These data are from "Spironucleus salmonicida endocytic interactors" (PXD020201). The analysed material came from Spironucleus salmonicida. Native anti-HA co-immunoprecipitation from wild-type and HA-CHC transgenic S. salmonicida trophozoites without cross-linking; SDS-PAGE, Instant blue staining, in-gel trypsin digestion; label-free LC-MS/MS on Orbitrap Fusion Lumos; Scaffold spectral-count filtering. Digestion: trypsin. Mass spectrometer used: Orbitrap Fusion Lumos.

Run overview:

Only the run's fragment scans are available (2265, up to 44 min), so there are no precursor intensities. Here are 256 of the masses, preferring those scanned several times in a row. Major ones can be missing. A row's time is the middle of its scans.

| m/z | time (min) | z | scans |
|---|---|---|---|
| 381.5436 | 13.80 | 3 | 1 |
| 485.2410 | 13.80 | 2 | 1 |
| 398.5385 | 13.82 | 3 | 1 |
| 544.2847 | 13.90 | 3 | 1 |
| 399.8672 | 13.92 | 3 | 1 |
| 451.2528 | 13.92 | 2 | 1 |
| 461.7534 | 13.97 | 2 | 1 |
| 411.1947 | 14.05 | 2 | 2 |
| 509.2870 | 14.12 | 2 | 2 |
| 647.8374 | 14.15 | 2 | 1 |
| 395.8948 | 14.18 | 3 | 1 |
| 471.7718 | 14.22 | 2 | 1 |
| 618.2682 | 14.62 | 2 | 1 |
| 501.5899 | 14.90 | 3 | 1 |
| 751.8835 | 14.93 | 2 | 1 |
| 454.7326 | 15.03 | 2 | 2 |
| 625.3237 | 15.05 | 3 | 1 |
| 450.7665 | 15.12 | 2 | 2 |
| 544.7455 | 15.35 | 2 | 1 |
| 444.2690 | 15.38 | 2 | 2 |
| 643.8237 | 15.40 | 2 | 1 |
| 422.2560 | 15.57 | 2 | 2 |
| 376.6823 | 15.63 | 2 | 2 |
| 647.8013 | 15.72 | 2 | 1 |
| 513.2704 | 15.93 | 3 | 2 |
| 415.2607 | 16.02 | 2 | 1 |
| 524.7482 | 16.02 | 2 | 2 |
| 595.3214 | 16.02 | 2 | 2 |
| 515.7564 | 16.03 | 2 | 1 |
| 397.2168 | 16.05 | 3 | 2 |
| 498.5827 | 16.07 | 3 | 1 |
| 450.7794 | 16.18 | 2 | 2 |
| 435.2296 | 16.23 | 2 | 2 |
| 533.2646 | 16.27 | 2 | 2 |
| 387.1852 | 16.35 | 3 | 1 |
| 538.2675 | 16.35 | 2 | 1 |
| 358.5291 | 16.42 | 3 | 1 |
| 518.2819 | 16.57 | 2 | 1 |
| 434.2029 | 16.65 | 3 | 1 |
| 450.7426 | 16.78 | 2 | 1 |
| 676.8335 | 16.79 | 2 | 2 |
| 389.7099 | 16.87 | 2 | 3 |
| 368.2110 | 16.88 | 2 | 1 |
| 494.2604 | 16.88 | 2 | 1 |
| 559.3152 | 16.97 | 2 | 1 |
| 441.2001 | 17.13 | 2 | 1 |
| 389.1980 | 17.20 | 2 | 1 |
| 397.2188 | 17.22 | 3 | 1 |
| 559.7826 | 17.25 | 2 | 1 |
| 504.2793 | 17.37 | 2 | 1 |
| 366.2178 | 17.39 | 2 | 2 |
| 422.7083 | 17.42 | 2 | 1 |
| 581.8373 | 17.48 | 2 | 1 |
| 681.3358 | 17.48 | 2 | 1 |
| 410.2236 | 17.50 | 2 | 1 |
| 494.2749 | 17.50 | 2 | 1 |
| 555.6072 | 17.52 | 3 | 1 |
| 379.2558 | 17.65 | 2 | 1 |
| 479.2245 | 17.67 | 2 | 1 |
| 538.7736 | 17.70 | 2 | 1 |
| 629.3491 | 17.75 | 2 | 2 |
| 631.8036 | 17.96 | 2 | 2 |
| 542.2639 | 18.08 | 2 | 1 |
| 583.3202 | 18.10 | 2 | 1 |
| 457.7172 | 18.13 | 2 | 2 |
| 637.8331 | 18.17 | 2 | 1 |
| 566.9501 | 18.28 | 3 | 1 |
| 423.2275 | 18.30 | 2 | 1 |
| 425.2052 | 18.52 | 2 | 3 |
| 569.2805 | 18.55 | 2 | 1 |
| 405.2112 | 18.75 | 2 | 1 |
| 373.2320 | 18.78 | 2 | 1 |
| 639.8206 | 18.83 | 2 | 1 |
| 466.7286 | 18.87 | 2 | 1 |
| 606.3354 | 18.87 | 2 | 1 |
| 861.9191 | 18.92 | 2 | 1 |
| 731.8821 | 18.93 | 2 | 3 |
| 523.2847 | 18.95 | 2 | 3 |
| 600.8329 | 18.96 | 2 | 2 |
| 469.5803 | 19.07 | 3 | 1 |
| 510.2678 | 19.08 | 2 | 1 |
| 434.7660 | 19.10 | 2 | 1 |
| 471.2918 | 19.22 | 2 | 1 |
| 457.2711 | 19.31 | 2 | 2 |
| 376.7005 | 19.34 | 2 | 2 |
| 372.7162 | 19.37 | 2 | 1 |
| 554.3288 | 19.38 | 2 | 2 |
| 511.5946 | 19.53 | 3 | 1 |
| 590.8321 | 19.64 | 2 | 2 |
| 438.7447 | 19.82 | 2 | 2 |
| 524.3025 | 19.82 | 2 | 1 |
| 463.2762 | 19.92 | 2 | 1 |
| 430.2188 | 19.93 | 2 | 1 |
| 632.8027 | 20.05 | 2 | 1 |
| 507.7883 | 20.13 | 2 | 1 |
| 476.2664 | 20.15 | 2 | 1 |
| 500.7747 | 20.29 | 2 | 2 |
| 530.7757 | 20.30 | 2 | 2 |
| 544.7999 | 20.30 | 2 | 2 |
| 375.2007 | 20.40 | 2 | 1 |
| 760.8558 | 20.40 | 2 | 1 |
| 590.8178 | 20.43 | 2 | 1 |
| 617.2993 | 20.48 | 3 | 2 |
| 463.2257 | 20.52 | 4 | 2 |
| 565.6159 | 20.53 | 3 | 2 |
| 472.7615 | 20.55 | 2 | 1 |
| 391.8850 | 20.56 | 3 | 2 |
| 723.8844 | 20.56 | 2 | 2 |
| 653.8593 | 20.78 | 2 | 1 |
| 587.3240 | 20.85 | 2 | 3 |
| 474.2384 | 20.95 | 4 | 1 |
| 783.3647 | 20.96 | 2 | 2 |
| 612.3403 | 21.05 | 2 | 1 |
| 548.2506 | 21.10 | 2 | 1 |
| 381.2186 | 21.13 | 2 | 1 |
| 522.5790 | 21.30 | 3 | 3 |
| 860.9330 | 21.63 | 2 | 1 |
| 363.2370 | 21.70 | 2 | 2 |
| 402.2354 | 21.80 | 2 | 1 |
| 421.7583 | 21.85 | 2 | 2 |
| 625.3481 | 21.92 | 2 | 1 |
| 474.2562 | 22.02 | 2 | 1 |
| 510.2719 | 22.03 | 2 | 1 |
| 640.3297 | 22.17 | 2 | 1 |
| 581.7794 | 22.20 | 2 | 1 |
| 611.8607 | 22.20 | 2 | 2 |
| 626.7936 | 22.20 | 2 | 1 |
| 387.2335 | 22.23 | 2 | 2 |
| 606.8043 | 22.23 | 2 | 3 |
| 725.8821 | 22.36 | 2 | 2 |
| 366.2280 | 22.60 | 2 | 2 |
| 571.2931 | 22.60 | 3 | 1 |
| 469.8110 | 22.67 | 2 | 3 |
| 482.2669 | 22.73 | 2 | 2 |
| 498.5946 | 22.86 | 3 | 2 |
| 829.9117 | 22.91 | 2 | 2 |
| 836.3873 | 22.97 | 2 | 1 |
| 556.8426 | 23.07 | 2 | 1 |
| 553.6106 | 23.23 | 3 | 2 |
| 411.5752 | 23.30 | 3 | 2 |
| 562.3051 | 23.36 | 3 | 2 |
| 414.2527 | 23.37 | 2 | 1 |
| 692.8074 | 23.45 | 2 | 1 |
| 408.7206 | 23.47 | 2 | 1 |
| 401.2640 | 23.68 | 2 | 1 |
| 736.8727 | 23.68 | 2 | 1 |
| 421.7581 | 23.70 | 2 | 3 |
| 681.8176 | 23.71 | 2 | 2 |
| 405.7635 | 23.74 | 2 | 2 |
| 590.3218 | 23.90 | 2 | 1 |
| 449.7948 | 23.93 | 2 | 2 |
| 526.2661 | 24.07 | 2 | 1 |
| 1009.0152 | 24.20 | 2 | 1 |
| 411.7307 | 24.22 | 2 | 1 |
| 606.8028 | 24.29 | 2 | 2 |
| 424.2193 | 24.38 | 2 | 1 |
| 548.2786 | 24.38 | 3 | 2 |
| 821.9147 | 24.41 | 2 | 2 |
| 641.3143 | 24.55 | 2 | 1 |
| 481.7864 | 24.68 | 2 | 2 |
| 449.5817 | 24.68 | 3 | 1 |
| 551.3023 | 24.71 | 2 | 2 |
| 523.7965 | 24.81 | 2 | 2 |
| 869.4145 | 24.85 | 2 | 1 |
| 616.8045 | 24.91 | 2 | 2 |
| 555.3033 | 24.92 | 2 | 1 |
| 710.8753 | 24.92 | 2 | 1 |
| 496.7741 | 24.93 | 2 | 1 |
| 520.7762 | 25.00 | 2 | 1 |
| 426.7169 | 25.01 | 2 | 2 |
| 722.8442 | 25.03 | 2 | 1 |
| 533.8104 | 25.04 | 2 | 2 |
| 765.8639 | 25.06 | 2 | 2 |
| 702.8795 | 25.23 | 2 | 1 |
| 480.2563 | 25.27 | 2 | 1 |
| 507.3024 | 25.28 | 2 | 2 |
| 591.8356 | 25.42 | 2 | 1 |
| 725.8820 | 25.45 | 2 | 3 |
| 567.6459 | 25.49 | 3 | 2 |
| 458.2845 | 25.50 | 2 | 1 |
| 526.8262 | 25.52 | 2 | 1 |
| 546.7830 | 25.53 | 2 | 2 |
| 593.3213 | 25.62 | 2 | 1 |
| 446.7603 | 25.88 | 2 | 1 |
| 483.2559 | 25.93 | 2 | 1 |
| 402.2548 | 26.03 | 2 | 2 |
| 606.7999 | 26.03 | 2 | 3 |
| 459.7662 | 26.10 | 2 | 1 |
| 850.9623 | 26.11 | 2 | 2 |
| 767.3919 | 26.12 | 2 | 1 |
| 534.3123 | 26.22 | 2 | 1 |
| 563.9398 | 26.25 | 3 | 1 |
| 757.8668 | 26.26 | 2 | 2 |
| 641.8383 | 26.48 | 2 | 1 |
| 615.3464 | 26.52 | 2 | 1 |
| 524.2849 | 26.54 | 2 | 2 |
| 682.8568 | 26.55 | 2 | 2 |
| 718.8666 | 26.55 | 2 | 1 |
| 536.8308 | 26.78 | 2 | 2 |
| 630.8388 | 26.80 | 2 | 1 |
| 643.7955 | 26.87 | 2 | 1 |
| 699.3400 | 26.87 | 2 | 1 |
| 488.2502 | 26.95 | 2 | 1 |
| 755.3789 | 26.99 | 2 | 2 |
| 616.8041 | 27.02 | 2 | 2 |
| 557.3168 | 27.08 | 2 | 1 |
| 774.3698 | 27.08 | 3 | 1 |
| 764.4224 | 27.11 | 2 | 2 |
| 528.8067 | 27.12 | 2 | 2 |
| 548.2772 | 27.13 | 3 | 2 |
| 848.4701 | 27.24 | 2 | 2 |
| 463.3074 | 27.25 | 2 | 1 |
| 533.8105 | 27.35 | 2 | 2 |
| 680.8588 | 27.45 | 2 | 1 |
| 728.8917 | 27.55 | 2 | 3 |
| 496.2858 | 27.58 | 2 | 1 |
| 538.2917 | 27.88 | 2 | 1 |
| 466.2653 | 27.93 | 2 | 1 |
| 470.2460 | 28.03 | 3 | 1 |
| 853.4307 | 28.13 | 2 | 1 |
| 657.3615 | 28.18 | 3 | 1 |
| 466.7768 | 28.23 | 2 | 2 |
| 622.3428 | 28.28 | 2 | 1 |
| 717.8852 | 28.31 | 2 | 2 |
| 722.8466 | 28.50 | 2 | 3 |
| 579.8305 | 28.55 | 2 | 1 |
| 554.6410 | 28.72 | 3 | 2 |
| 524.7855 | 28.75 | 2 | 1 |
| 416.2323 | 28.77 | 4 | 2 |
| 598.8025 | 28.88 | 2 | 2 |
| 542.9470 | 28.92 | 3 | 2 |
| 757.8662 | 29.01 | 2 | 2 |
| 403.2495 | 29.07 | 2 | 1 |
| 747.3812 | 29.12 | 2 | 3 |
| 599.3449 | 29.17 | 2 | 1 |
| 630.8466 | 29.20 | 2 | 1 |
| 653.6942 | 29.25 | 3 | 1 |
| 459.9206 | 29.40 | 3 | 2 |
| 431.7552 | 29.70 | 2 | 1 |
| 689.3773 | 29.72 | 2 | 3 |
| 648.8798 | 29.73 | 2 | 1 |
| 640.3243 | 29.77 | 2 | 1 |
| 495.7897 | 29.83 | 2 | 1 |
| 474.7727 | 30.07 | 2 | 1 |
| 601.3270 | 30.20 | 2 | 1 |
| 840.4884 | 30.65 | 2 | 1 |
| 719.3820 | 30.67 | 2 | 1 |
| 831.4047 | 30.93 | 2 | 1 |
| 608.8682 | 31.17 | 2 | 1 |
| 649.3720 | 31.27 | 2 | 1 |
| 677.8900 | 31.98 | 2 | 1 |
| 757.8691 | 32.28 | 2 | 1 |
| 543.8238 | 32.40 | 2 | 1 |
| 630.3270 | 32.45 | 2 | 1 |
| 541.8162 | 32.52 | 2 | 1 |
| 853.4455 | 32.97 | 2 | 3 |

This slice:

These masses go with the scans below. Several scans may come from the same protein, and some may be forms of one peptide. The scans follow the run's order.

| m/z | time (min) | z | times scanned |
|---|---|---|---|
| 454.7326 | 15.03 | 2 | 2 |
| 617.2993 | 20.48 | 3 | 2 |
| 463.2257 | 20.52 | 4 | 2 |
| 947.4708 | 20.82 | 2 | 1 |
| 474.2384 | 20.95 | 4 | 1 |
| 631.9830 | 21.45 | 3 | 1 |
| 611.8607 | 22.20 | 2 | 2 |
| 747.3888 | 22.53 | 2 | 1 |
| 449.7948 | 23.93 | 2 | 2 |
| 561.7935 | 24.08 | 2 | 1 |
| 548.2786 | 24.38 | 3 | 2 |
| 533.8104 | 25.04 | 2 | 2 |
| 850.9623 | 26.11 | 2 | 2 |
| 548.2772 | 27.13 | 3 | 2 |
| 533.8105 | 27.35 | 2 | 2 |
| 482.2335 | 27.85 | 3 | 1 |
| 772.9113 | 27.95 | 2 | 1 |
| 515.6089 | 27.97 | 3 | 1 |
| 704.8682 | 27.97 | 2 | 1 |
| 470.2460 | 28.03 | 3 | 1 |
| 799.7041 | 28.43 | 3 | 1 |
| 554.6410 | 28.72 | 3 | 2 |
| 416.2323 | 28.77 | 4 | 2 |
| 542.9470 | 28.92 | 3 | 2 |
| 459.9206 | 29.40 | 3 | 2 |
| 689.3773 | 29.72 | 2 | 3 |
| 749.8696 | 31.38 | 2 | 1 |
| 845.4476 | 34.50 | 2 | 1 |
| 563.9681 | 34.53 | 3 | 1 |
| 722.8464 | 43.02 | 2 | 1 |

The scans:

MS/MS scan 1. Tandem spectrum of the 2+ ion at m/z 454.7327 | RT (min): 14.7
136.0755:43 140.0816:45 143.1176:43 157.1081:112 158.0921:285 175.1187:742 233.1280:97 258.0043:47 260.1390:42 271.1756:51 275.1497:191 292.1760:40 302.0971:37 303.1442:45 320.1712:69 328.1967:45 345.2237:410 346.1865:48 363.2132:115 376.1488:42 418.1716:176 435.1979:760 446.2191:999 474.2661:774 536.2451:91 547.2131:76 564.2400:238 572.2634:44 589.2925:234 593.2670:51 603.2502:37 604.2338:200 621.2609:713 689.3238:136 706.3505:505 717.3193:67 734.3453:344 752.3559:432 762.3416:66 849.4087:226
First choice: RYDEGIR - 0.99
Annotated peaks:
immonium Y: 136.0755
y1-H2O: 157.1081
y1-NH3: 158.0921
y1: 175.1187
y2-NH3: 271.1756
a2: 292.1760
internal DEG: 302.0971
b2-NH3: 303.1442
b2: 320.1712
y3-NH3: 328.1967
y3: 345.2237
b3-NH3: 418.1716
b3: 435.1979
prec-NH3++: 446.2191
y4: 474.2661
a4: 536.2451
b4-NH3: 547.2131
b4: 564.2400
y5-NH3: 572.2634
y5: 589.2925
a5: 593.2670
b5-H2O: 603.2502
b5-NH3: 604.2338
b5: 621.2609
a6: 706.3505
b6-NH3: 717.3193
b6: 734.3453
y6: 752.3559

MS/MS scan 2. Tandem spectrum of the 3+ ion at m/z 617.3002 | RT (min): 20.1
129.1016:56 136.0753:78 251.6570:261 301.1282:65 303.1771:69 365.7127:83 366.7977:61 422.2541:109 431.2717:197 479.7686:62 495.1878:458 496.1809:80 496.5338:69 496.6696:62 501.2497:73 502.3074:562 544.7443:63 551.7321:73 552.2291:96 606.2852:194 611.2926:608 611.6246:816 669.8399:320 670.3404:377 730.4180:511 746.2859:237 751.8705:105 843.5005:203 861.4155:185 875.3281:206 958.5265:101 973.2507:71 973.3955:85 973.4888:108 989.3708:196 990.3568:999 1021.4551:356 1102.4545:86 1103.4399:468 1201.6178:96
First choice: QGYYHNEDLIDAKQR - 0.99
Annotated peaks:
immonium Y: 136.0753
y4++: 251.6570
internal YH: 301.1282
y2: 303.1771
y6++: 365.7127
y7++: 422.2541
y3: 431.2717
y8++: 479.7686
b4-NH3: 495.1878
internal HNED: 496.1809
y12+++: 501.2497
y4: 502.3074
b9-H2O++: 551.7321
b9-NH3++: 552.2291
prec-H2O+++: 611.2926
prec-NH3+++: 611.6246
y11++: 669.8399
y11++ M+1: 670.3404
y6: 730.4180
b6-NH3: 746.2859
y7: 843.5005
y14++: 861.4155
b7-NH3: 875.3281
y8: 958.5265
b8-H2O: 989.3708
b8-NH3: 990.3568
b9-H2O: 1102.4545
b9-NH3: 1103.4399
y10: 1201.6178

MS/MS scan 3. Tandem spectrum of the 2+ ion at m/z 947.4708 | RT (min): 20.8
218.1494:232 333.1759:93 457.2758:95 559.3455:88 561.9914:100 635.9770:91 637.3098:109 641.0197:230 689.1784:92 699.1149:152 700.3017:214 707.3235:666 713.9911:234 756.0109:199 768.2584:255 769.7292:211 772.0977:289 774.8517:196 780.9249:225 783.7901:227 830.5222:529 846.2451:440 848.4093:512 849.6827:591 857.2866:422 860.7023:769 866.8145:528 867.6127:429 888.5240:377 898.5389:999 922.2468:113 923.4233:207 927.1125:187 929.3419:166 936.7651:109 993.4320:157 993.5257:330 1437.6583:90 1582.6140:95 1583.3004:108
First choice: ISKQGYYHNEDLIDAK - 0.90
Annotated peaks:
y2: 218.1494
y3: 333.1759
b4: 457.2758
y5: 559.3455
y13-NH3++: 774.8517
y12: 1437.6583

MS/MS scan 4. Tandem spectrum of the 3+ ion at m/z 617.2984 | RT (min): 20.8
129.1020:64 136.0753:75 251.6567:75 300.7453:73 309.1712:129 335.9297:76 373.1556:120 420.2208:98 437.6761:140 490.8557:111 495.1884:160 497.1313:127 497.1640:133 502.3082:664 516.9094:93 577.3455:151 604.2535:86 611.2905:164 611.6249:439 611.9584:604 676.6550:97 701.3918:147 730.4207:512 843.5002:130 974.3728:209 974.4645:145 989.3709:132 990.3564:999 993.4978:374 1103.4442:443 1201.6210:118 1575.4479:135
The same precursor as scan 2. Recurring here: that scan's y4, y4++, y6, y7 and y10.
First choice: QGYYHNEDLIDAKQR - 0.90
Annotated peaks:
immonium Y: 136.0753
y4++: 251.6567
y5++: 309.1712
b6-H2O++: 373.1556
b7-H2O++: 437.6761
b4-NH3: 495.1884
y4: 502.3082
prec-H2O+++: 611.2905
prec-NH3+++: 611.6249
prec-NH3+++ M+1: 611.9584
y6: 730.4207
y7: 843.5002
b8-H2O: 989.3709
b8-NH3: 990.3564
b9-NH3: 1103.4442
y10: 1201.6210

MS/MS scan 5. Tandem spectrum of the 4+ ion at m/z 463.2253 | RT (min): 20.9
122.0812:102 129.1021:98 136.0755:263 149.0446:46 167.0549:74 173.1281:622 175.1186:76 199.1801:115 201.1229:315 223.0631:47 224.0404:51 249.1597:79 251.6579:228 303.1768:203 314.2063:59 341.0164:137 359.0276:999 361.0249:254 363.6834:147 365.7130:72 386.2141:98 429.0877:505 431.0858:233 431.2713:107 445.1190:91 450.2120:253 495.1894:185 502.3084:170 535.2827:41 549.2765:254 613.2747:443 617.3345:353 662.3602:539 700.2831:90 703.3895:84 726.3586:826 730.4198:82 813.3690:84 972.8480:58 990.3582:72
Same neutral mass as scan 4, in a different charge state and at about the same time. Recurring here: scan 4's y4, y4++ and y6.
First choice: QGYYHNEDLIDAKQR - 0.90
Annotated peaks:
immonium Y: 136.0755
y1: 175.1186
y4++: 251.6579
y2: 303.1768
y6++: 365.7130
y3: 431.2713
b4-NH3: 495.1894
y4: 502.3084
y9-H2O++: 535.2827
y5: 617.3345
y6: 730.4198
b8-NH3: 990.3582

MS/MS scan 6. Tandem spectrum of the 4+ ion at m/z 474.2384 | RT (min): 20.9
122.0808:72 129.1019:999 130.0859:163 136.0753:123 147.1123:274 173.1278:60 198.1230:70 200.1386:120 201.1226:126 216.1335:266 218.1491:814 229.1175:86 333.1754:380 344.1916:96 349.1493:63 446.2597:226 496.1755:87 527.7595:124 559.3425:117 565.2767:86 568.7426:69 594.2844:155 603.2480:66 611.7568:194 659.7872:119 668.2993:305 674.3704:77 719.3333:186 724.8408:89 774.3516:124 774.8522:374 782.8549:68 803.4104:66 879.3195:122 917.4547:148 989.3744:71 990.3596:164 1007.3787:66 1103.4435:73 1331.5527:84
Same neutral mass as scan 3, in a different charge state and at about the same time. Shared peaks include that scan's y2, y3 and y5.
First choice: ISKQGYYHNEDLIDAK - 0.99
Annotated peaks:
y1-H2O: 129.1019
y1-NH3: 130.0859
immonium Y: 136.0753
y1: 147.1123
a2: 173.1278
internal SK-H2O: 198.1230
y2-H2O: 200.1386
b2: 201.1226
internal SK: 216.1335
y2: 218.1491
internal DL: 229.1175
y3: 333.1754
internal SKQ: 344.1916
internal QGY: 349.1493
y4: 446.2597
internal HNED: 496.1755
y9++: 527.7595
y5: 559.3425
y14+++: 565.2767
y15+++: 594.2844
b11-NH3++: 659.7872
b11++: 668.2993
y6: 674.3704
y12++: 719.3333
b12++: 724.8408
y13-H2O++: 774.3516
y13-NH3++: 774.8522
y7: 803.4104
y8: 917.4547

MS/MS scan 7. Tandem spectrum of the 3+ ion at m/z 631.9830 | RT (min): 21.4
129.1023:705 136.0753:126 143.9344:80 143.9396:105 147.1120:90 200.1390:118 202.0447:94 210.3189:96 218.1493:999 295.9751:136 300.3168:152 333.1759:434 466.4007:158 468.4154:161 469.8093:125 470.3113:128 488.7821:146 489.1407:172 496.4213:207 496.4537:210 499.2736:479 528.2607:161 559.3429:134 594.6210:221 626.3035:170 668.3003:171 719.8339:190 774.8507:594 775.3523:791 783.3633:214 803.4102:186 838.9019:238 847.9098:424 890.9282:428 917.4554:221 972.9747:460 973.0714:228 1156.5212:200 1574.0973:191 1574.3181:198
The same neutral mass as scan 3, in a different charge state. The peaks in common include scan 3's y2, y3 and y5.
First choice: ISKQGYYHNEDLIDAK - 0.99
Annotated peaks:
y1-H2O: 129.1023
immonium Y: 136.0753
y1: 147.1120
y2-H2O: 200.1390
y2: 218.1493
y3: 333.1759
y5: 559.3429
prec-NH3+++: 626.3035
b11++: 668.3003
y13-NH3++: 774.8507
y13-NH3++ M+1: 775.3523
y13++: 783.3633
y7: 803.4102
b14++: 838.9019
y15++: 890.9282
y8: 917.4554

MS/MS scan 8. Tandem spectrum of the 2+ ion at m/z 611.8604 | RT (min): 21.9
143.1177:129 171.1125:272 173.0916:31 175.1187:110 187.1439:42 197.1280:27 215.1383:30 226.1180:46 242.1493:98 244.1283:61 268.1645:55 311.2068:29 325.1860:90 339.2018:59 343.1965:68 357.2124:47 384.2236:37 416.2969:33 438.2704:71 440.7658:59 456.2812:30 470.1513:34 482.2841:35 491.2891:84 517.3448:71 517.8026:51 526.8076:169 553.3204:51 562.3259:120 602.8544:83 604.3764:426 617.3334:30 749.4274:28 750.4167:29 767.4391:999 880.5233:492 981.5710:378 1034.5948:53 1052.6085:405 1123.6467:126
First choice: VAATLYSTLKR - 0.99
Annotated peaks:
a2: 143.1177
b2: 171.1125
internal AT: 173.0916
y1: 175.1187
internal TL-CO: 187.1439
internal TL-H2O: 197.1280
internal TL: 215.1383
internal AAT-H2O: 226.1180
b3: 242.1493
internal AAT: 244.1283
b4-H2O: 325.1860
b4: 343.1965
internal AATL: 357.2124
y6++: 384.2236
y3: 416.2969
b5-H2O: 438.2704
y7++: 440.7658
b5: 456.2812
y8-H2O++: 482.2841
y8++: 491.2891
y4: 517.3448
y9-H2O++: 517.8026
y9++: 526.8076
y10-H2O++: 553.3204
y10++: 562.3259
prec-H2O++: 602.8544
y5: 604.3764
y6-H2O: 749.4274
y6-NH3: 750.4167
y6: 767.4391
y7: 880.5233
y8: 981.5710
y9-H2O: 1034.5948
y9: 1052.6085
y10: 1123.6467

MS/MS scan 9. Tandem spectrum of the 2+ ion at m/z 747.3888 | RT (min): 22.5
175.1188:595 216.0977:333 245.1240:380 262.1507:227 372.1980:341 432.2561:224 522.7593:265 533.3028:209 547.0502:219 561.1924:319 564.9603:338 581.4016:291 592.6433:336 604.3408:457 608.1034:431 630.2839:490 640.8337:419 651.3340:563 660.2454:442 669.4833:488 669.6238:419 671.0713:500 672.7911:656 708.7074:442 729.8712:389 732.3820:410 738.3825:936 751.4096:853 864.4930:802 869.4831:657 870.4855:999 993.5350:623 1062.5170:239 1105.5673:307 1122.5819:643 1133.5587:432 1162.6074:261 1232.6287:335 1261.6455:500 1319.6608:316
First choice: SQREEIFATAVSR - 0.99
Annotated peaks:
y1: 175.1188
b2: 216.0977
y2-NH3: 245.1240
y2: 262.1507
b3: 372.1980
y4: 432.2561
b9-H2O++: 522.7593
y5: 533.3028
y6: 604.3408
b5: 630.2839
prec-H2O++: 738.3825
y7: 751.4096
y8: 864.4930
y9: 993.5350
b9: 1062.5170
a10: 1105.5673
y10: 1122.5819
b10: 1133.5587
b11: 1232.6287
y11-NH3: 1261.6455
b12: 1319.6608

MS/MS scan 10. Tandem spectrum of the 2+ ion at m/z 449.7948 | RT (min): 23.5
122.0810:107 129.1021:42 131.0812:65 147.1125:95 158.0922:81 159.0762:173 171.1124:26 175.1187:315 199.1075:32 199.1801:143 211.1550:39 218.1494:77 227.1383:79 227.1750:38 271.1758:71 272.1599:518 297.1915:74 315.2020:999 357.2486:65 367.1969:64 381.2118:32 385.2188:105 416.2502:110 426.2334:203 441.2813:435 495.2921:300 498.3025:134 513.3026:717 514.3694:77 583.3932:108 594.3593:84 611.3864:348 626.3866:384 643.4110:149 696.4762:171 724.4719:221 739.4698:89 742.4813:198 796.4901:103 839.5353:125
First choice: RVEILLR - 0.99
Annotated peaks:
y1-NH3: 158.0922
y1: 175.1187
y2-NH3: 271.1758
b5-H2O++: 297.1915
b3: 385.2188
prec-NH3++: 441.2813
b4: 498.3025
y4: 514.3694
a5: 583.3932
b5-NH3: 594.3593
b5: 611.3864
y5-NH3: 626.3866
y5: 643.4110
a6: 696.4762
b6: 724.4719
y6: 742.4813
Probably co-isolated: TGLLPTPAK (2+, m/z 449.27): y1 147.1125, b2 159.0762, y2 218.1494, b3 272.1599, y3 315.2020, y4 416.2502, y5 513.3026, y7 739.4698, y8 796.4901

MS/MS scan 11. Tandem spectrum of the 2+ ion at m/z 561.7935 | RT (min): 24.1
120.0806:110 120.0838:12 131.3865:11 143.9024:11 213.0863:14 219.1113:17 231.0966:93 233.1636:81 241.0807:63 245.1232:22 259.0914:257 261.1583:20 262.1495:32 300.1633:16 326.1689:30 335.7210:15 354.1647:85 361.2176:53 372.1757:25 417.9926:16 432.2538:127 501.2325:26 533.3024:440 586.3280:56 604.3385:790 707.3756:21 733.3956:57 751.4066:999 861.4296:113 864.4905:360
Compared with scan 9, the neutral mass is about 371.19 Da lighter. The peaks in common include that scan's y2, y4, y5, y6, y7 and y8. Moved by the same mass: that scan's b5 to 259.0914 (b2 here), b11 to 861.4296 (b8 here).
First choice: EEIFATAVSR - 0.99
Annotated peaks:
immonium F: 120.0806
internal FA: 219.1113
a2: 231.0966
internal IF-CO: 233.1636
b2-H2O: 241.0807
y2-NH3: 245.1232
b2: 259.0914
internal IF: 261.1583
y2: 262.1495
b3-H2O: 354.1647
y3: 361.2176
b3: 372.1757
y4: 432.2538
b4-H2O: 501.2325
y5: 533.3024
y6-H2O: 586.3280
y6: 604.3385
y7-H2O: 733.3956
y7: 751.4066
b8: 861.4296
y8: 864.4905

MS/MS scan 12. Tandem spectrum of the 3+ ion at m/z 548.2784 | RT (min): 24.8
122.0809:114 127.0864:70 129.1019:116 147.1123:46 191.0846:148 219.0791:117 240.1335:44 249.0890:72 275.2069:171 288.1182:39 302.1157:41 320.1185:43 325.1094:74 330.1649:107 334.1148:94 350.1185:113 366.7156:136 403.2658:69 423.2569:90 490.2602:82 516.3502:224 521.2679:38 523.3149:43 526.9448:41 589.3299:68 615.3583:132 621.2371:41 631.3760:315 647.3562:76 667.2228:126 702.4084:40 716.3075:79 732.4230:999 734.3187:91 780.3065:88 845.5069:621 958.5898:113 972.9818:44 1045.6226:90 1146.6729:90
First choice: M(+15.99)AMM(+15.99)TSIITDLQKK - 0.95
Annotated peaks:
y1-H2O: 129.1019
y1: 147.1123
a2: 191.0846
b2: 219.0791
internal M(+15.99)T: 249.0890
y2: 275.2069
internal ITD: 330.1649
b3: 350.1185
y6++: 366.7156
y3: 403.2658
y7++: 423.2569
y4: 516.3502
y9++: 523.3149
prec-CH4SO+++: 526.9448
y11-CH4SO++: 615.3583
b6-CH4SO: 621.2371
y5: 631.3760
y11++: 647.3562
b6-H2O: 667.2228
y6: 732.4230
b7-CH4SO: 734.3187
b7-H2O: 780.3065
y7: 845.5069
y8: 958.5898
y9: 1045.6226
y10: 1146.6729

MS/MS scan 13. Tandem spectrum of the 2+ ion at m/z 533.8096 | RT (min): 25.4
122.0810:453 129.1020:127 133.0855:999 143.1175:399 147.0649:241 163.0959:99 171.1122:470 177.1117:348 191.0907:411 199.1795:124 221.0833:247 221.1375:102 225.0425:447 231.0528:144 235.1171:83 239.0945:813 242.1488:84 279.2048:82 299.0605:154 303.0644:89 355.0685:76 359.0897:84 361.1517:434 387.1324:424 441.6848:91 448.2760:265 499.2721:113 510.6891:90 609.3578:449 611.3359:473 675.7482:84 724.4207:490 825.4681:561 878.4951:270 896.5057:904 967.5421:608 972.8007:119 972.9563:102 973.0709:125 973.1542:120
Compared with scan 8, this peptide measures about 156.10 Da lighter. Shared peaks include scan 8's b2 and b3. Moved by the same mass: that scan's y5 to 448.2760 (y4 here), y6 to 611.3359 (y5 here), y7 to 724.4207 (y6 here), y8 to 825.4681 (y7 here), y9 to 896.5057 (y8 here).
First choice: VAATLYSTLK - 0.99
Annotated peaks:
y1-H2O: 129.1020
a2: 143.1175
b2: 171.1122
b3: 242.1488
y4: 448.2760
y5: 611.3359
y6: 724.4207
y7: 825.4681
y8-H2O: 878.4951
y8: 896.5057
y9: 967.5421

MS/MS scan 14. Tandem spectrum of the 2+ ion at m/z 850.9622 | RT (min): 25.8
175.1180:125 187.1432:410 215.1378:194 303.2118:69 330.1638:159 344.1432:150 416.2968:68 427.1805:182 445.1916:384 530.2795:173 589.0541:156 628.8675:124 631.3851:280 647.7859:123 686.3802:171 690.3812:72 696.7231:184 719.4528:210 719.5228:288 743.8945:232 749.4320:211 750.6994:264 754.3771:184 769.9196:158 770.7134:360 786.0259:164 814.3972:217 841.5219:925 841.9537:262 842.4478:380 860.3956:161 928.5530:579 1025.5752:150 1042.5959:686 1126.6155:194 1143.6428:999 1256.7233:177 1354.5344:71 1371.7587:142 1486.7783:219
First choice: TLDDLTNSPISQLKR - 0.99
Annotated peaks:
y1: 175.1180
a2: 187.1432
b2: 215.1378
y2: 303.2118
b3: 330.1638
internal LDD: 344.1432
y3: 416.2968
b4-H2O: 427.1805
b4: 445.1916
y11++: 628.8675
y5: 631.3851
y12++: 686.3802
y13++: 743.8945
y7: 841.5219
prec-H2O++: 841.9537
prec-NH3++: 842.4478
b8: 860.3956
y8: 928.5530
y9-NH3: 1025.5752
y9: 1042.5959
y10-NH3: 1126.6155
y10: 1143.6428
y11: 1256.7233
y12: 1371.7587
y13: 1486.7783

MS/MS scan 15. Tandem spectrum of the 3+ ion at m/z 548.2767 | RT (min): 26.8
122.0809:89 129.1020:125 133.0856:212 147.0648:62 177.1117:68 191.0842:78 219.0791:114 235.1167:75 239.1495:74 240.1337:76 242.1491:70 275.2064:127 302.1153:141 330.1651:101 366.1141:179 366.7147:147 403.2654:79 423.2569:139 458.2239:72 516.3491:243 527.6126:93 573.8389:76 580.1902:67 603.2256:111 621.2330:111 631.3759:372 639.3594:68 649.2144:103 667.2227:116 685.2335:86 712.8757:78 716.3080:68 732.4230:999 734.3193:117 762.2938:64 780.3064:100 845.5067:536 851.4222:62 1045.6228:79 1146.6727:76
The same precursor as scan 12, but 2 min later. A modification may sit on another residue here, which would move the fragments between the two sites. The peaks in common include scan 12's y4, y5, y6, y6++, y7, y7++, y9 and y10.
First choice: M(+15.99)AM(+15.99)MTSIITDLQKK - 0.99
Annotated peaks:
y1-H2O: 129.1020
a2: 191.0842
b2: 219.0791
internal LQ: 242.1491
y2: 275.2064
b3-CH4SO: 302.1153
internal ITD: 330.1651
b3: 366.1141
y6++: 366.7147
y3: 403.2654
y7++: 423.2569
internal TDLQ: 458.2239
y4: 516.3491
y10++: 573.8389
b5-H2O: 580.1902
b6-CH4SO: 621.2330
y5: 631.3759
y11++: 639.3594
b6-H2O: 667.2227
b6: 685.2335
y12++: 712.8757
y6: 732.4230
b7-CH4SO: 734.3193
b7-H2O: 780.3064
y7: 845.5067
y9: 1045.6228
y10: 1146.6727

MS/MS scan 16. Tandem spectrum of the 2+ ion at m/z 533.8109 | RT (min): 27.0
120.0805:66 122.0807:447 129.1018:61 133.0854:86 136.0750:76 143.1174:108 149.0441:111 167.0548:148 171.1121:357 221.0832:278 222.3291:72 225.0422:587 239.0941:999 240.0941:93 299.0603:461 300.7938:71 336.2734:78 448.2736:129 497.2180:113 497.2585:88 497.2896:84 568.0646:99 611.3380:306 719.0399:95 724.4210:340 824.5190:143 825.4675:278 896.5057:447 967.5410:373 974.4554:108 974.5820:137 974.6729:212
Same precursor as scan 13, but 2 min later. The peaks in common include that scan's b2, y4, y5, y6, y7, y8 and y9.
First choice: VAATLYSTLK - 0.99
Annotated peaks:
y1-H2O: 129.1018
immonium Y: 136.0750
a2: 143.1174
b2: 171.1121
y4: 448.2736
y5: 611.3380
y6: 724.4210
y7: 825.4675
y8: 896.5057
y9: 967.5410

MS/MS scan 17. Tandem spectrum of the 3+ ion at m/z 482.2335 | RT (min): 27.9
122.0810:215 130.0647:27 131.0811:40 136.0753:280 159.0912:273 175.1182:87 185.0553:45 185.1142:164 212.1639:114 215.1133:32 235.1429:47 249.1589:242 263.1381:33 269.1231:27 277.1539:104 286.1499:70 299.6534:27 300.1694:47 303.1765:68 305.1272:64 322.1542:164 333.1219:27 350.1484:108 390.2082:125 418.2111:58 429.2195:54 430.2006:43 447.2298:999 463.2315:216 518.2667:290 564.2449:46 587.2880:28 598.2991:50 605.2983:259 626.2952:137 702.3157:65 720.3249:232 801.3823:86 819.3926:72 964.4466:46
First choice: YLWYVDSAGSQR - 0.99
Annotated peaks:
immonium Y: 136.0753
immonium W: 159.0912
y1: 175.1182
y4-H2O++: 215.1133
internal YV-CO: 235.1429
a2: 249.1589
internal YV: 263.1381
b2: 277.1539
y2-NH3: 286.1499
internal LW: 300.1694
y2: 303.1765
internal WY-CO: 322.1542
internal WY: 350.1484
y3: 390.2082
y4-H2O: 429.2195
y4-NH3: 430.2006
y4: 447.2298
b3: 463.2315
y5: 518.2667
internal WYVD: 564.2449
y6-H2O: 587.2880
a4: 598.2991
y6: 605.2983
b4: 626.2952
y7-H2O: 702.3157
y7: 720.3249
y8-H2O: 801.3823
y8: 819.3926
y9-H2O: 964.4466

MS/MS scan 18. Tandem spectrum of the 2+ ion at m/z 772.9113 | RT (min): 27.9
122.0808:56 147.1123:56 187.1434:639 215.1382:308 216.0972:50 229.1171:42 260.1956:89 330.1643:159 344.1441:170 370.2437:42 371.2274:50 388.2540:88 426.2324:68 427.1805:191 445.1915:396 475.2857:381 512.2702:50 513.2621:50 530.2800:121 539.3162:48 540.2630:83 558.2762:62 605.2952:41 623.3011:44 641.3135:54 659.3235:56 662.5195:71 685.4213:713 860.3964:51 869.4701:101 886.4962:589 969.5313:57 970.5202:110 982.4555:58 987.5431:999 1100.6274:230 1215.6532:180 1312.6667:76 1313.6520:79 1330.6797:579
Against scan 14, this peptide measures about 156.10 Da lighter. Shared peaks include scan 14's b2, b3, b4 and b8. Shifted by that mass: that scan's y2 to 147.1123 (y1 here), y3 to 260.1956 (y2 here), y5 to 475.2857 (y4 here), y7 to 685.4213 (y6 here), y9 to 886.4962 (y8 here).
First choice: TLDDLTNSPISQLK - 0.99
Annotated peaks:
y1: 147.1123
a2: 187.1434
b2: 215.1382
internal TN: 216.0972
internal LD: 229.1171
y2: 260.1956
b3: 330.1643
internal LDD: 344.1441
y3-H2O: 370.2437
y3-NH3: 371.2274
y3: 388.2540
internal PISQ: 426.2324
b4-H2O: 427.1805
b4: 445.1915
y4: 475.2857
a5: 530.2800
internal PISQL: 539.3162
b5-H2O: 540.2630
b5: 558.2762
b6-H2O: 641.3135
b6: 659.3235
y6: 685.4213
b8: 860.3964
y8-NH3: 869.4701
y8: 886.4962
y9-H2O: 969.5313
y9-NH3: 970.5202
y9: 987.5431
y10: 1100.6274
y11: 1215.6532
y12-H2O: 1312.6667
y12-NH3: 1313.6520
y12: 1330.6797

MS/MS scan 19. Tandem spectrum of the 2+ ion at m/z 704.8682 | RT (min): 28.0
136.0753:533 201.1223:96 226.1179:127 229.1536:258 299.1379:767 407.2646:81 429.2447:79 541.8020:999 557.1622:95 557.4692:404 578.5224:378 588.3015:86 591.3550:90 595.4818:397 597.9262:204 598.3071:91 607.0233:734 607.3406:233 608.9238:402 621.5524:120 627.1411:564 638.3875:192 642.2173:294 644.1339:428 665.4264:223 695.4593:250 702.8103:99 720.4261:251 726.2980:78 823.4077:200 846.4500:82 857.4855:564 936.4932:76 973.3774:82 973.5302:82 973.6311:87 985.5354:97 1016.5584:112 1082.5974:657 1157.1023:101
First choice: YYPQHLAEFLK - 0.99
Annotated peaks:
immonium Y: 136.0753
a2: 299.1379
y3: 407.2646
y7++: 429.2447
y9++: 541.8020
y5: 607.3406
y6: 720.4261
y7: 857.4855
y8: 985.5354
y9: 1082.5974

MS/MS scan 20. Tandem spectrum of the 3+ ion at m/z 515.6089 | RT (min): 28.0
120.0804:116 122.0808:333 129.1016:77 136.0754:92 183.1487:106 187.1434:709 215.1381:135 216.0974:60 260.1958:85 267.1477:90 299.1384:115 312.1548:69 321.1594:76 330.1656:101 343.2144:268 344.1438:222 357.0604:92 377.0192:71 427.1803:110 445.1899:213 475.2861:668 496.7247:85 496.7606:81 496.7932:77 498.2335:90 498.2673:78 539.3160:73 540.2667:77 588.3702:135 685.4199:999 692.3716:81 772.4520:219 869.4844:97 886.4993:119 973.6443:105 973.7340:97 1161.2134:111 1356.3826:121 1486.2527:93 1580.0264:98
The same neutral mass as scan 18, in a different charge state and at about the same time. The peaks in common include that scan's b2, b3, b4, y2, y4, y6 and y8.
First choice: TLDDLTNSPISQLK - 0.99
Annotated peaks:
y1-H2O: 129.1016
a2: 187.1434
b2: 215.1381
internal TN: 216.0974
y2: 260.1958
b3-H2O: 312.1548
b3: 330.1656
y6++: 343.2144
internal LDD: 344.1438
b4-H2O: 427.1803
b4: 445.1899
y4: 475.2861
internal PISQL: 539.3160
b5-H2O: 540.2667
y5: 588.3702
y6: 685.4199
y7: 772.4520
y8: 886.4993

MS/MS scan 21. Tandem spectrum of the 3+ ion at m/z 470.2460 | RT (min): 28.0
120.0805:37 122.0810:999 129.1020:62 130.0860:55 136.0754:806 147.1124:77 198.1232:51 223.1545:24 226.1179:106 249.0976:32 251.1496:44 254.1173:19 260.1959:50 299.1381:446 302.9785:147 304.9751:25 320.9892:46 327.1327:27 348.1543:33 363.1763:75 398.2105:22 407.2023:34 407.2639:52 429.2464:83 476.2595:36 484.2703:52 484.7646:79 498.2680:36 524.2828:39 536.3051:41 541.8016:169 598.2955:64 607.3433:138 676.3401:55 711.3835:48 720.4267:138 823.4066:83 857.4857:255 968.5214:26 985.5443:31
The same neutral mass as scan 19, at another charge and at about the same time. Shared peaks include scan 19's y3, y5, y6, y7, y7++, y8 and y9++.
First choice: YYPQHLAEFLK - 0.99
Annotated peaks:
immonium F: 120.0805
y1-H2O: 129.1020
y1-NH3: 130.0860
immonium Y: 136.0754
y1: 147.1124
internal PQ-CO: 198.1232
internal HL-CO: 223.1545
internal PQ: 226.1179
internal HL: 251.1496
y2: 260.1959
a2: 299.1381
b2: 327.1327
internal AEF: 348.1543
internal PQH: 363.1763
y3: 407.2639
y7++: 429.2464
internal PQHL: 476.2595
y8-H2O++: 484.2703
y8-NH3++: 484.7646
y4: 536.3051
y9++: 541.8016
y5: 607.3433
internal PQHLAE: 676.3401
y6: 720.4267
y7: 857.4857
y8-NH3: 968.5214
y8: 985.5443

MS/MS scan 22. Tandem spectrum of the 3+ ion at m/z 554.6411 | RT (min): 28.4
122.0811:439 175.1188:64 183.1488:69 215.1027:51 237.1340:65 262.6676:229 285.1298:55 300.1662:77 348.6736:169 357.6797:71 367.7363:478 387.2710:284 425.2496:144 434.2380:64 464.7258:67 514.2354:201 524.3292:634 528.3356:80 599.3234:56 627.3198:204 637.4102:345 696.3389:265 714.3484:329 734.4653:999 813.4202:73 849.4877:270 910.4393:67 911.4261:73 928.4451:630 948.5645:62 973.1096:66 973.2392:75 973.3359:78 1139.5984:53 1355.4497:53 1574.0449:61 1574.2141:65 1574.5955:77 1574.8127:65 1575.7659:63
First choice: QRDNLSVDPLHVLR - 0.99
Annotated peaks:
y1: 175.1188
internal VD: 215.1027
internal HV: 237.1340
y4++: 262.6676
b6-H2O++: 348.6736
b6++: 357.6797
y6++: 367.7363
y3: 387.2710
y7++: 425.2496
b8++: 464.7258
b4: 514.2354
y4: 524.3292
a5: 599.3234
b5: 627.3198
y5: 637.4102
b6-H2O: 696.3389
b6: 714.3484
y6: 734.4653
b7: 813.4202
y7: 849.4877
b8-H2O: 910.4393
b8-NH3: 911.4261
b8: 928.4451
y8: 948.5645

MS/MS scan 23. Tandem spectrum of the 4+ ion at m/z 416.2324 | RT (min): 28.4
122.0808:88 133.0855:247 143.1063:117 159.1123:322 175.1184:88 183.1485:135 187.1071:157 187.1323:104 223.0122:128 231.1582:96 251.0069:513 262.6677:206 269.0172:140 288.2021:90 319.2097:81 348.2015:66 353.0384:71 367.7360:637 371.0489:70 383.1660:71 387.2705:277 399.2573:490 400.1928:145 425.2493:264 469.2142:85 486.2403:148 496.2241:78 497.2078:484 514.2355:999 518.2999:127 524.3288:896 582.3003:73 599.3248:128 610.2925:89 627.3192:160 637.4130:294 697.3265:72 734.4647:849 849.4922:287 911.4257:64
Same neutral mass as scan 22, in a different charge state and at about the same time. The peaks in common include that scan's y3, y4, y4++, y5, y6, y6++, y7 and y7++.
First choice: QRDNLSVDPLHVLR - 0.99
Annotated peaks:
internal SV-CO: 159.1123
y1: 175.1184
internal SV: 187.1071
y4++: 262.6677
y2: 288.2021
y5++: 319.2097
internal PLH: 348.2015
y6++: 367.7360
b3-NH3: 383.1660
y3: 387.2705
b3: 400.1928
y7++: 425.2493
a4: 486.2403
b4-H2O: 496.2241
b4-NH3: 497.2078
b4: 514.2355
y9++: 518.2999
y4: 524.3288
a5: 599.3248
b5-NH3: 610.2925
b5: 627.3192
y5: 637.4130
b6-NH3: 697.3265
y6: 734.4647
y7: 849.4922
b8-NH3: 911.4257

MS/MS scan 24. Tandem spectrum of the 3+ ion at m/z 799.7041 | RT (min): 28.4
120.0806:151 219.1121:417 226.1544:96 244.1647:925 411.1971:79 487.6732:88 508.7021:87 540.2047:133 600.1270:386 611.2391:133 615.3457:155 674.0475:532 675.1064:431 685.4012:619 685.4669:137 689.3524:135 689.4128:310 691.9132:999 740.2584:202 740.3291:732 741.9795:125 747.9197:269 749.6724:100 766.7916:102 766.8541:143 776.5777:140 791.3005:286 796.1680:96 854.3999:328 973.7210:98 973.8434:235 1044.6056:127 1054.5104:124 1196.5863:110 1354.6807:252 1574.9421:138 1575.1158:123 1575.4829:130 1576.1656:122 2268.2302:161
First choice: FAVQNSFYDEAATVAHASEDPK - 0.60
Annotated peaks:
immonium F: 120.0806
b2: 219.1121
y2-H2O: 226.1544
y2: 244.1647
y8: 854.3999
y10: 1054.5104
y12: 1196.5863

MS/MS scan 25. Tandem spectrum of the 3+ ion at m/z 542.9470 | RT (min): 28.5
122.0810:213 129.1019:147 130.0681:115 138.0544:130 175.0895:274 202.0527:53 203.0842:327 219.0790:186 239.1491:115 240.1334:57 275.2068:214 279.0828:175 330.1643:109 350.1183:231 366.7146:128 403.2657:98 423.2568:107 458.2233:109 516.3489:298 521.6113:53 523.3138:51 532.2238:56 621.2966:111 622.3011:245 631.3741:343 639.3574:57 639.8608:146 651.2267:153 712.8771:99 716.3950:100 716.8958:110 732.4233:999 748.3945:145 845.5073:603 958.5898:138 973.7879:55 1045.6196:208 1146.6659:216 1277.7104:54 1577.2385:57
Against scan 15, the neutral mass is about 15.99 Da lighter. Shared peaks include scan 15's y6, y6++, y7, y7++, y9, y10, y11++ and y12++. Moved by the same mass: scan 15's b2 to 203.0842, b3 to 350.1183.
First choice: MAM(+15.99)MTSIITDLQKK - 0.95
Annotated peaks:
y1-H2O: 129.1019
a2: 175.0895
b2: 203.0842
internal AM(+15.99): 219.0790
y2: 275.2068
internal M(+15.99)M: 279.0828
internal ITD: 330.1643
b3: 350.1183
y6++: 366.7146
y3: 403.2657
y7++: 423.2568
internal TDLQ: 458.2233
y4: 516.3489
prec-CH4SO+++: 521.6113
y9++: 523.3138
y5: 631.3741
y11++: 639.3574
b6-H2O: 651.2267
y12++: 712.8771
y13-CH4SO++: 716.3950
y13-CH4SO++ M+1: 716.8958
y6: 732.4233
y13++: 748.3945
y7: 845.5073
y8: 958.5898
y9: 1045.6196
y10: 1146.6659
y11: 1277.7104

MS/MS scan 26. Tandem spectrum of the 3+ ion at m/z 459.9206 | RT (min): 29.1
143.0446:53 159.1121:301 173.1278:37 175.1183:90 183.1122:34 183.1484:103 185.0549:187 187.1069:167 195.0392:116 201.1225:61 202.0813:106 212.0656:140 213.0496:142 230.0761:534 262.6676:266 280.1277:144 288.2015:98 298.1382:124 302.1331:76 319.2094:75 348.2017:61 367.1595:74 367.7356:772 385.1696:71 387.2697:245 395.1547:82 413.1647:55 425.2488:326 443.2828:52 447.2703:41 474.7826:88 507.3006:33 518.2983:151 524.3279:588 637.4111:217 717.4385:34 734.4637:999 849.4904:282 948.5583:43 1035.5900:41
Compared with scan 23, the neutral mass is about 284.16 Da lighter. The peaks in common include scan 23's y4++, y5, y5++, y6, y6++, y7, y7++ and y9++. Shifted by that mass: that scan's b4 to 230.0761 (b2 here).
First choice: DNLSVDPLHVLR - 0.99
Annotated peaks:
internal SV-CO: 159.1121
internal LS-CO: 173.1278
y1: 175.1183
internal LS-H2O: 183.1122
internal SV: 187.1069
internal LS: 201.1225
a2: 202.0813
b2-H2O: 212.0656
b2-NH3: 213.0496
b2: 230.0761
y4++: 262.6676
y2: 288.2015
internal SVD: 302.1331
y5++: 319.2094
internal PLH: 348.2017
y6++: 367.7356
y3: 387.2697
b4-NH3: 413.1647
y7++: 425.2488
internal PLHV: 447.2703
y8++: 474.7826
y4-NH3: 507.3006
y9++: 518.2983
y4: 524.3279
y5: 637.4111
y6-NH3: 717.4385
y6: 734.4637
y7: 849.4904
y8: 948.5583
y9: 1035.5900

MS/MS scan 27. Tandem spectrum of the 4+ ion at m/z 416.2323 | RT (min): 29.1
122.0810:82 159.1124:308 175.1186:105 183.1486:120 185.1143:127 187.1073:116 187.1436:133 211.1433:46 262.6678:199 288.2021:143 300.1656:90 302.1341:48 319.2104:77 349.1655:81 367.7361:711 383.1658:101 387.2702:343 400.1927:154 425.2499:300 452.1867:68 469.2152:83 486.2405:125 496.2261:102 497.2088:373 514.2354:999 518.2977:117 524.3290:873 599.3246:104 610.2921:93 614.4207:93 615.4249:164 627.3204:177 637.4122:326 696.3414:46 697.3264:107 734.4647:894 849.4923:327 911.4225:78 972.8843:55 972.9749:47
Same precursor as scan 23. The peaks in common include scan 23's y4++, y5, y5++, y6, y6++, y7, y7++ and y9++.
First choice: QRDNLSVDPLHVLR - 0.99
Annotated peaks:
internal SV-CO: 159.1124
y1: 175.1186
internal PL-CO: 183.1486
internal SV: 187.1073
internal PL: 211.1433
y4++: 262.6678
y2: 288.2021
internal SVD: 302.1341
y5++: 319.2104
b6-NH3++: 349.1655
y6++: 367.7361
b3-NH3: 383.1658
y3: 387.2702
b3: 400.1927
y7++: 425.2499
a4: 486.2405
b4-H2O: 496.2261
b4-NH3: 497.2088
b4: 514.2354
y9++: 518.2977
y4: 524.3290
a5: 599.3246
b5-NH3: 610.2921
b5: 627.3204
y5: 637.4122
b6-H2O: 696.3414
b6-NH3: 697.3264
y6: 734.4647
y7: 849.4923
b8-NH3: 911.4225

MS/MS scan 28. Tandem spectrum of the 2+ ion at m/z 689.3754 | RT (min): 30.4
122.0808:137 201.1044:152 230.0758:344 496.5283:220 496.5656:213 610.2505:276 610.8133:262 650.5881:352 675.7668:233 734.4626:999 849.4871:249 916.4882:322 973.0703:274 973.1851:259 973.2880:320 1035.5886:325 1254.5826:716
Same neutral mass as scan 26, at another charge. The peaks in common include scan 26's b2, y6, y7 and y9.
First choice: DNLSVDPLHVLR - 0.90
Annotated peaks:
b2: 230.0758
y6: 734.4626
y7: 849.4871
y9: 1035.5886

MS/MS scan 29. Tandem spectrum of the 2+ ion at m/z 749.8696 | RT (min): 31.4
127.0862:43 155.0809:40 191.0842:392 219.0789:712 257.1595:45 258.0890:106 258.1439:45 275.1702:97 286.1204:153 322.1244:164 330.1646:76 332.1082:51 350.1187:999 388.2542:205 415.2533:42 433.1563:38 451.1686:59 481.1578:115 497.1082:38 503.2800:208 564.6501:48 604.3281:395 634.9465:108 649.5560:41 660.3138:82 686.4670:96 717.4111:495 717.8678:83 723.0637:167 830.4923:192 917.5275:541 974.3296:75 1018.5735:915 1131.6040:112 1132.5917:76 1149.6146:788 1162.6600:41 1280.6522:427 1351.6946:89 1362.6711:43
Against scan 25, this peptide measures about 128.09 Da lighter. The peaks in common include that scan's b3. Moved by the same mass: that scan's y3 to 275.1702 (y2 here), y4 to 388.2542 (y3 here), y5 to 503.2800 (y4 here), y6 to 604.3281 (y5 here), y7 to 717.4111 (y6 here).
First choice: M(+15.99)AMMTSIITDLQK - 0.99
Annotated peaks:
b2-CH4SO: 155.0809
a2: 191.0842
b2: 219.0789
y2-H2O: 257.1595
y2-NH3: 258.1439
y2: 275.1702
b3-CH4SO: 286.1204
a3: 322.1244
internal ITD: 330.1646
b3-H2O: 332.1082
b3: 350.1187
y3: 388.2542
internal TSII: 415.2533
internal MMTS: 451.1686
b4: 481.1578
y4: 503.2800
y5: 604.3281
y6: 717.4111
prec-CH4SO++: 717.8678
y7: 830.4923
y8: 917.5275
y9: 1018.5735
y10-H2O: 1131.6040
y10-NH3: 1132.5917
y10: 1149.6146
y11: 1280.6522
y12: 1351.6946

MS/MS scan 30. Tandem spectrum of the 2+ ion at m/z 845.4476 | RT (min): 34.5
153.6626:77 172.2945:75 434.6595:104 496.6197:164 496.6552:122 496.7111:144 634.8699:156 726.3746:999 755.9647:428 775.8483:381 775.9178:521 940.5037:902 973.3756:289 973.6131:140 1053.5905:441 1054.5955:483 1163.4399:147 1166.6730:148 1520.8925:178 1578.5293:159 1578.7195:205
First choice: TAGMYLITIPDELPR - 0.90
Annotated peaks:
y6: 726.3746
y8: 940.5037
y9: 1053.5905
y9 M+1: 1054.5955
y10: 1166.6730

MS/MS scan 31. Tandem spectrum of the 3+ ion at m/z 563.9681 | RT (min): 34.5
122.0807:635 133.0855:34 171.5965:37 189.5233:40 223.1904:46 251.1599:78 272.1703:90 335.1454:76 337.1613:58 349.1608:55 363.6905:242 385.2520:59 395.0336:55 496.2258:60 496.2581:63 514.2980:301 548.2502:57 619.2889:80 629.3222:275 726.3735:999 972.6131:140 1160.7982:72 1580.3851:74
First choice: TAGMYLITIPDELPR - 0.90
Annotated peaks:
y2: 272.1703
y6++: 363.6905
y3: 385.2520
y4: 514.2980
b6-H2O: 619.2889
y5: 629.3222
y6: 726.3735

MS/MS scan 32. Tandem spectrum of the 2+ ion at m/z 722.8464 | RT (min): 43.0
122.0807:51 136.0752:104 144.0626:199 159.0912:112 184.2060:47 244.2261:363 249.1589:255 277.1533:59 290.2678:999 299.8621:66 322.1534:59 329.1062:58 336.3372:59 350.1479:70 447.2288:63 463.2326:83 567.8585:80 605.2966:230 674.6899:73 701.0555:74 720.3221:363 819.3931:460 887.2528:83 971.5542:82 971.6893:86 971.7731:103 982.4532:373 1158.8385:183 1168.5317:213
Same neutral mass as scan 17, in a different charge state, but 15 min later. Recurring here: that scan's b2, b3, y4, y6, y7 and y8.
First choice: YLWYVDSAGSQR - 0.99
Annotated peaks:
immonium Y: 136.0752
immonium W: 159.0912
a2: 249.1589
b2: 277.1533
internal WY-CO: 322.1534
internal WY: 350.1479
y4: 447.2288
b3: 463.2326
y6: 605.2966
y7: 720.3221
y8: 819.3931
y9: 982.4532
y10: 1168.5317

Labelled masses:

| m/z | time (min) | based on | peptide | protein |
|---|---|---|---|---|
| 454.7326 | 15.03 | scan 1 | RYDEGIR | Clathrin heavy chain (V6LQ88) |
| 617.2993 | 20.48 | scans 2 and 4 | QGYYHNEDLIDAKQR | Clathrin heavy chain (V6LQ88) |
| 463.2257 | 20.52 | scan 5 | QGYYHNEDLIDAKQR | Clathrin heavy chain (V6LQ88) |
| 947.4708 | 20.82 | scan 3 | ISKQGYYHNEDLIDAK | Clathrin heavy chain (V6LQ88) |
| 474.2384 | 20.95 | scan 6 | ISKQGYYHNEDLIDAK | Clathrin heavy chain (V6LQ88) |
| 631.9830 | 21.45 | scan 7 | ISKQGYYHNEDLIDAK | Clathrin heavy chain (V6LQ88) |
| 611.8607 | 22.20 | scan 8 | VAATLYSTLKR | Clathrin heavy chain (V6LQ88) |
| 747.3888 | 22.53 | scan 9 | SQREEIFATAVSR | Clathrin heavy chain (V6LQ88) |
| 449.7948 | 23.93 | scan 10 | RVEILLR | Clathrin heavy chain (V6LQ88) |
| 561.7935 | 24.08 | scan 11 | EEIFATAVSR | Clathrin heavy chain (V6LQ88) |
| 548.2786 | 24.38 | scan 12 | M(+15.99)AMM(+15.99)TSIITDLQKK | Clathrin heavy chain (V6LQ88) |
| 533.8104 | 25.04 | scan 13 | VAATLYSTLK | Clathrin heavy chain (V6LQ88) |
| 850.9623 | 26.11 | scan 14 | TLDDLTNSPISQLKR | Clathrin heavy chain (V6LQ88) |
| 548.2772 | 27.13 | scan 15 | M(+15.99)AM(+15.99)MTSIITDLQKK | Clathrin heavy chain (V6LQ88) |
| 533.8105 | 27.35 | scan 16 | VAATLYSTLK | Clathrin heavy chain (V6LQ88) |
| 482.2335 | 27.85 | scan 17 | YLWYVDSAGSQR | Clathrin heavy chain (V6LQ88) |
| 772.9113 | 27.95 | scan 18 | TLDDLTNSPISQLK | Clathrin heavy chain (V6LQ88) |
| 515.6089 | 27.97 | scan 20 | TLDDLTNSPISQLK | Clathrin heavy chain (V6LQ88) |
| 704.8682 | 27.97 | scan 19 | YYPQHLAEFLK | Clathrin heavy chain (V6LQ88) |
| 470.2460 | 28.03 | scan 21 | YYPQHLAEFLK | Clathrin heavy chain (V6LQ88) |
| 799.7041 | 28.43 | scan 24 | FAVQNSFYDEAATVAHASEDPK (uncertain) | Clathrin heavy chain (V6LQ88), if the peptide is right |
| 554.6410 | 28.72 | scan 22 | QRDNLSVDPLHVLR | Clathrin heavy chain (V6LQ88) |
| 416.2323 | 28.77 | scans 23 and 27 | QRDNLSVDPLHVLR | Clathrin heavy chain (V6LQ88) |
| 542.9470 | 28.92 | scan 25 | MAM(+15.99)MTSIITDLQKK | Clathrin heavy chain (V6LQ88) |
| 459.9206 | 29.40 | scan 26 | DNLSVDPLHVLR | Clathrin heavy chain (V6LQ88) |
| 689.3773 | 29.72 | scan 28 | DNLSVDPLHVLR | Clathrin heavy chain (V6LQ88) |
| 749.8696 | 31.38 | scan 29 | M(+15.99)AMMTSIITDLQK | Clathrin heavy chain (V6LQ88) |
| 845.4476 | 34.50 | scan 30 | TAGMYLITIPDELPR | Clathrin heavy chain (V6LQ88) |
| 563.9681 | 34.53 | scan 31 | TAGMYLITIPDELPR | Clathrin heavy chain (V6LQ88) |
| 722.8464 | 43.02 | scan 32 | YLWYVDSAGSQR | Clathrin heavy chain (V6LQ88) |

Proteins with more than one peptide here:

- Scans 1, 2, 3, 4, 5, 6, 7, 8, 9, 10, 11, 12, 13, 14, 15, 16, 17, 18, 19, 20, 21, 22, 23, 25, 26, 27, 28, 29, 30, 31 and 32: 17 peptides of Clathrin heavy chain (SS50377_14164, V6LQ88). These scans cover residues 1452-1466, 1514-1525, 1607-1647, 1705-1736, 1759-1765, 1776-1788 and 1819-1832 of its 1865 residues. Scan 24 may belong here too.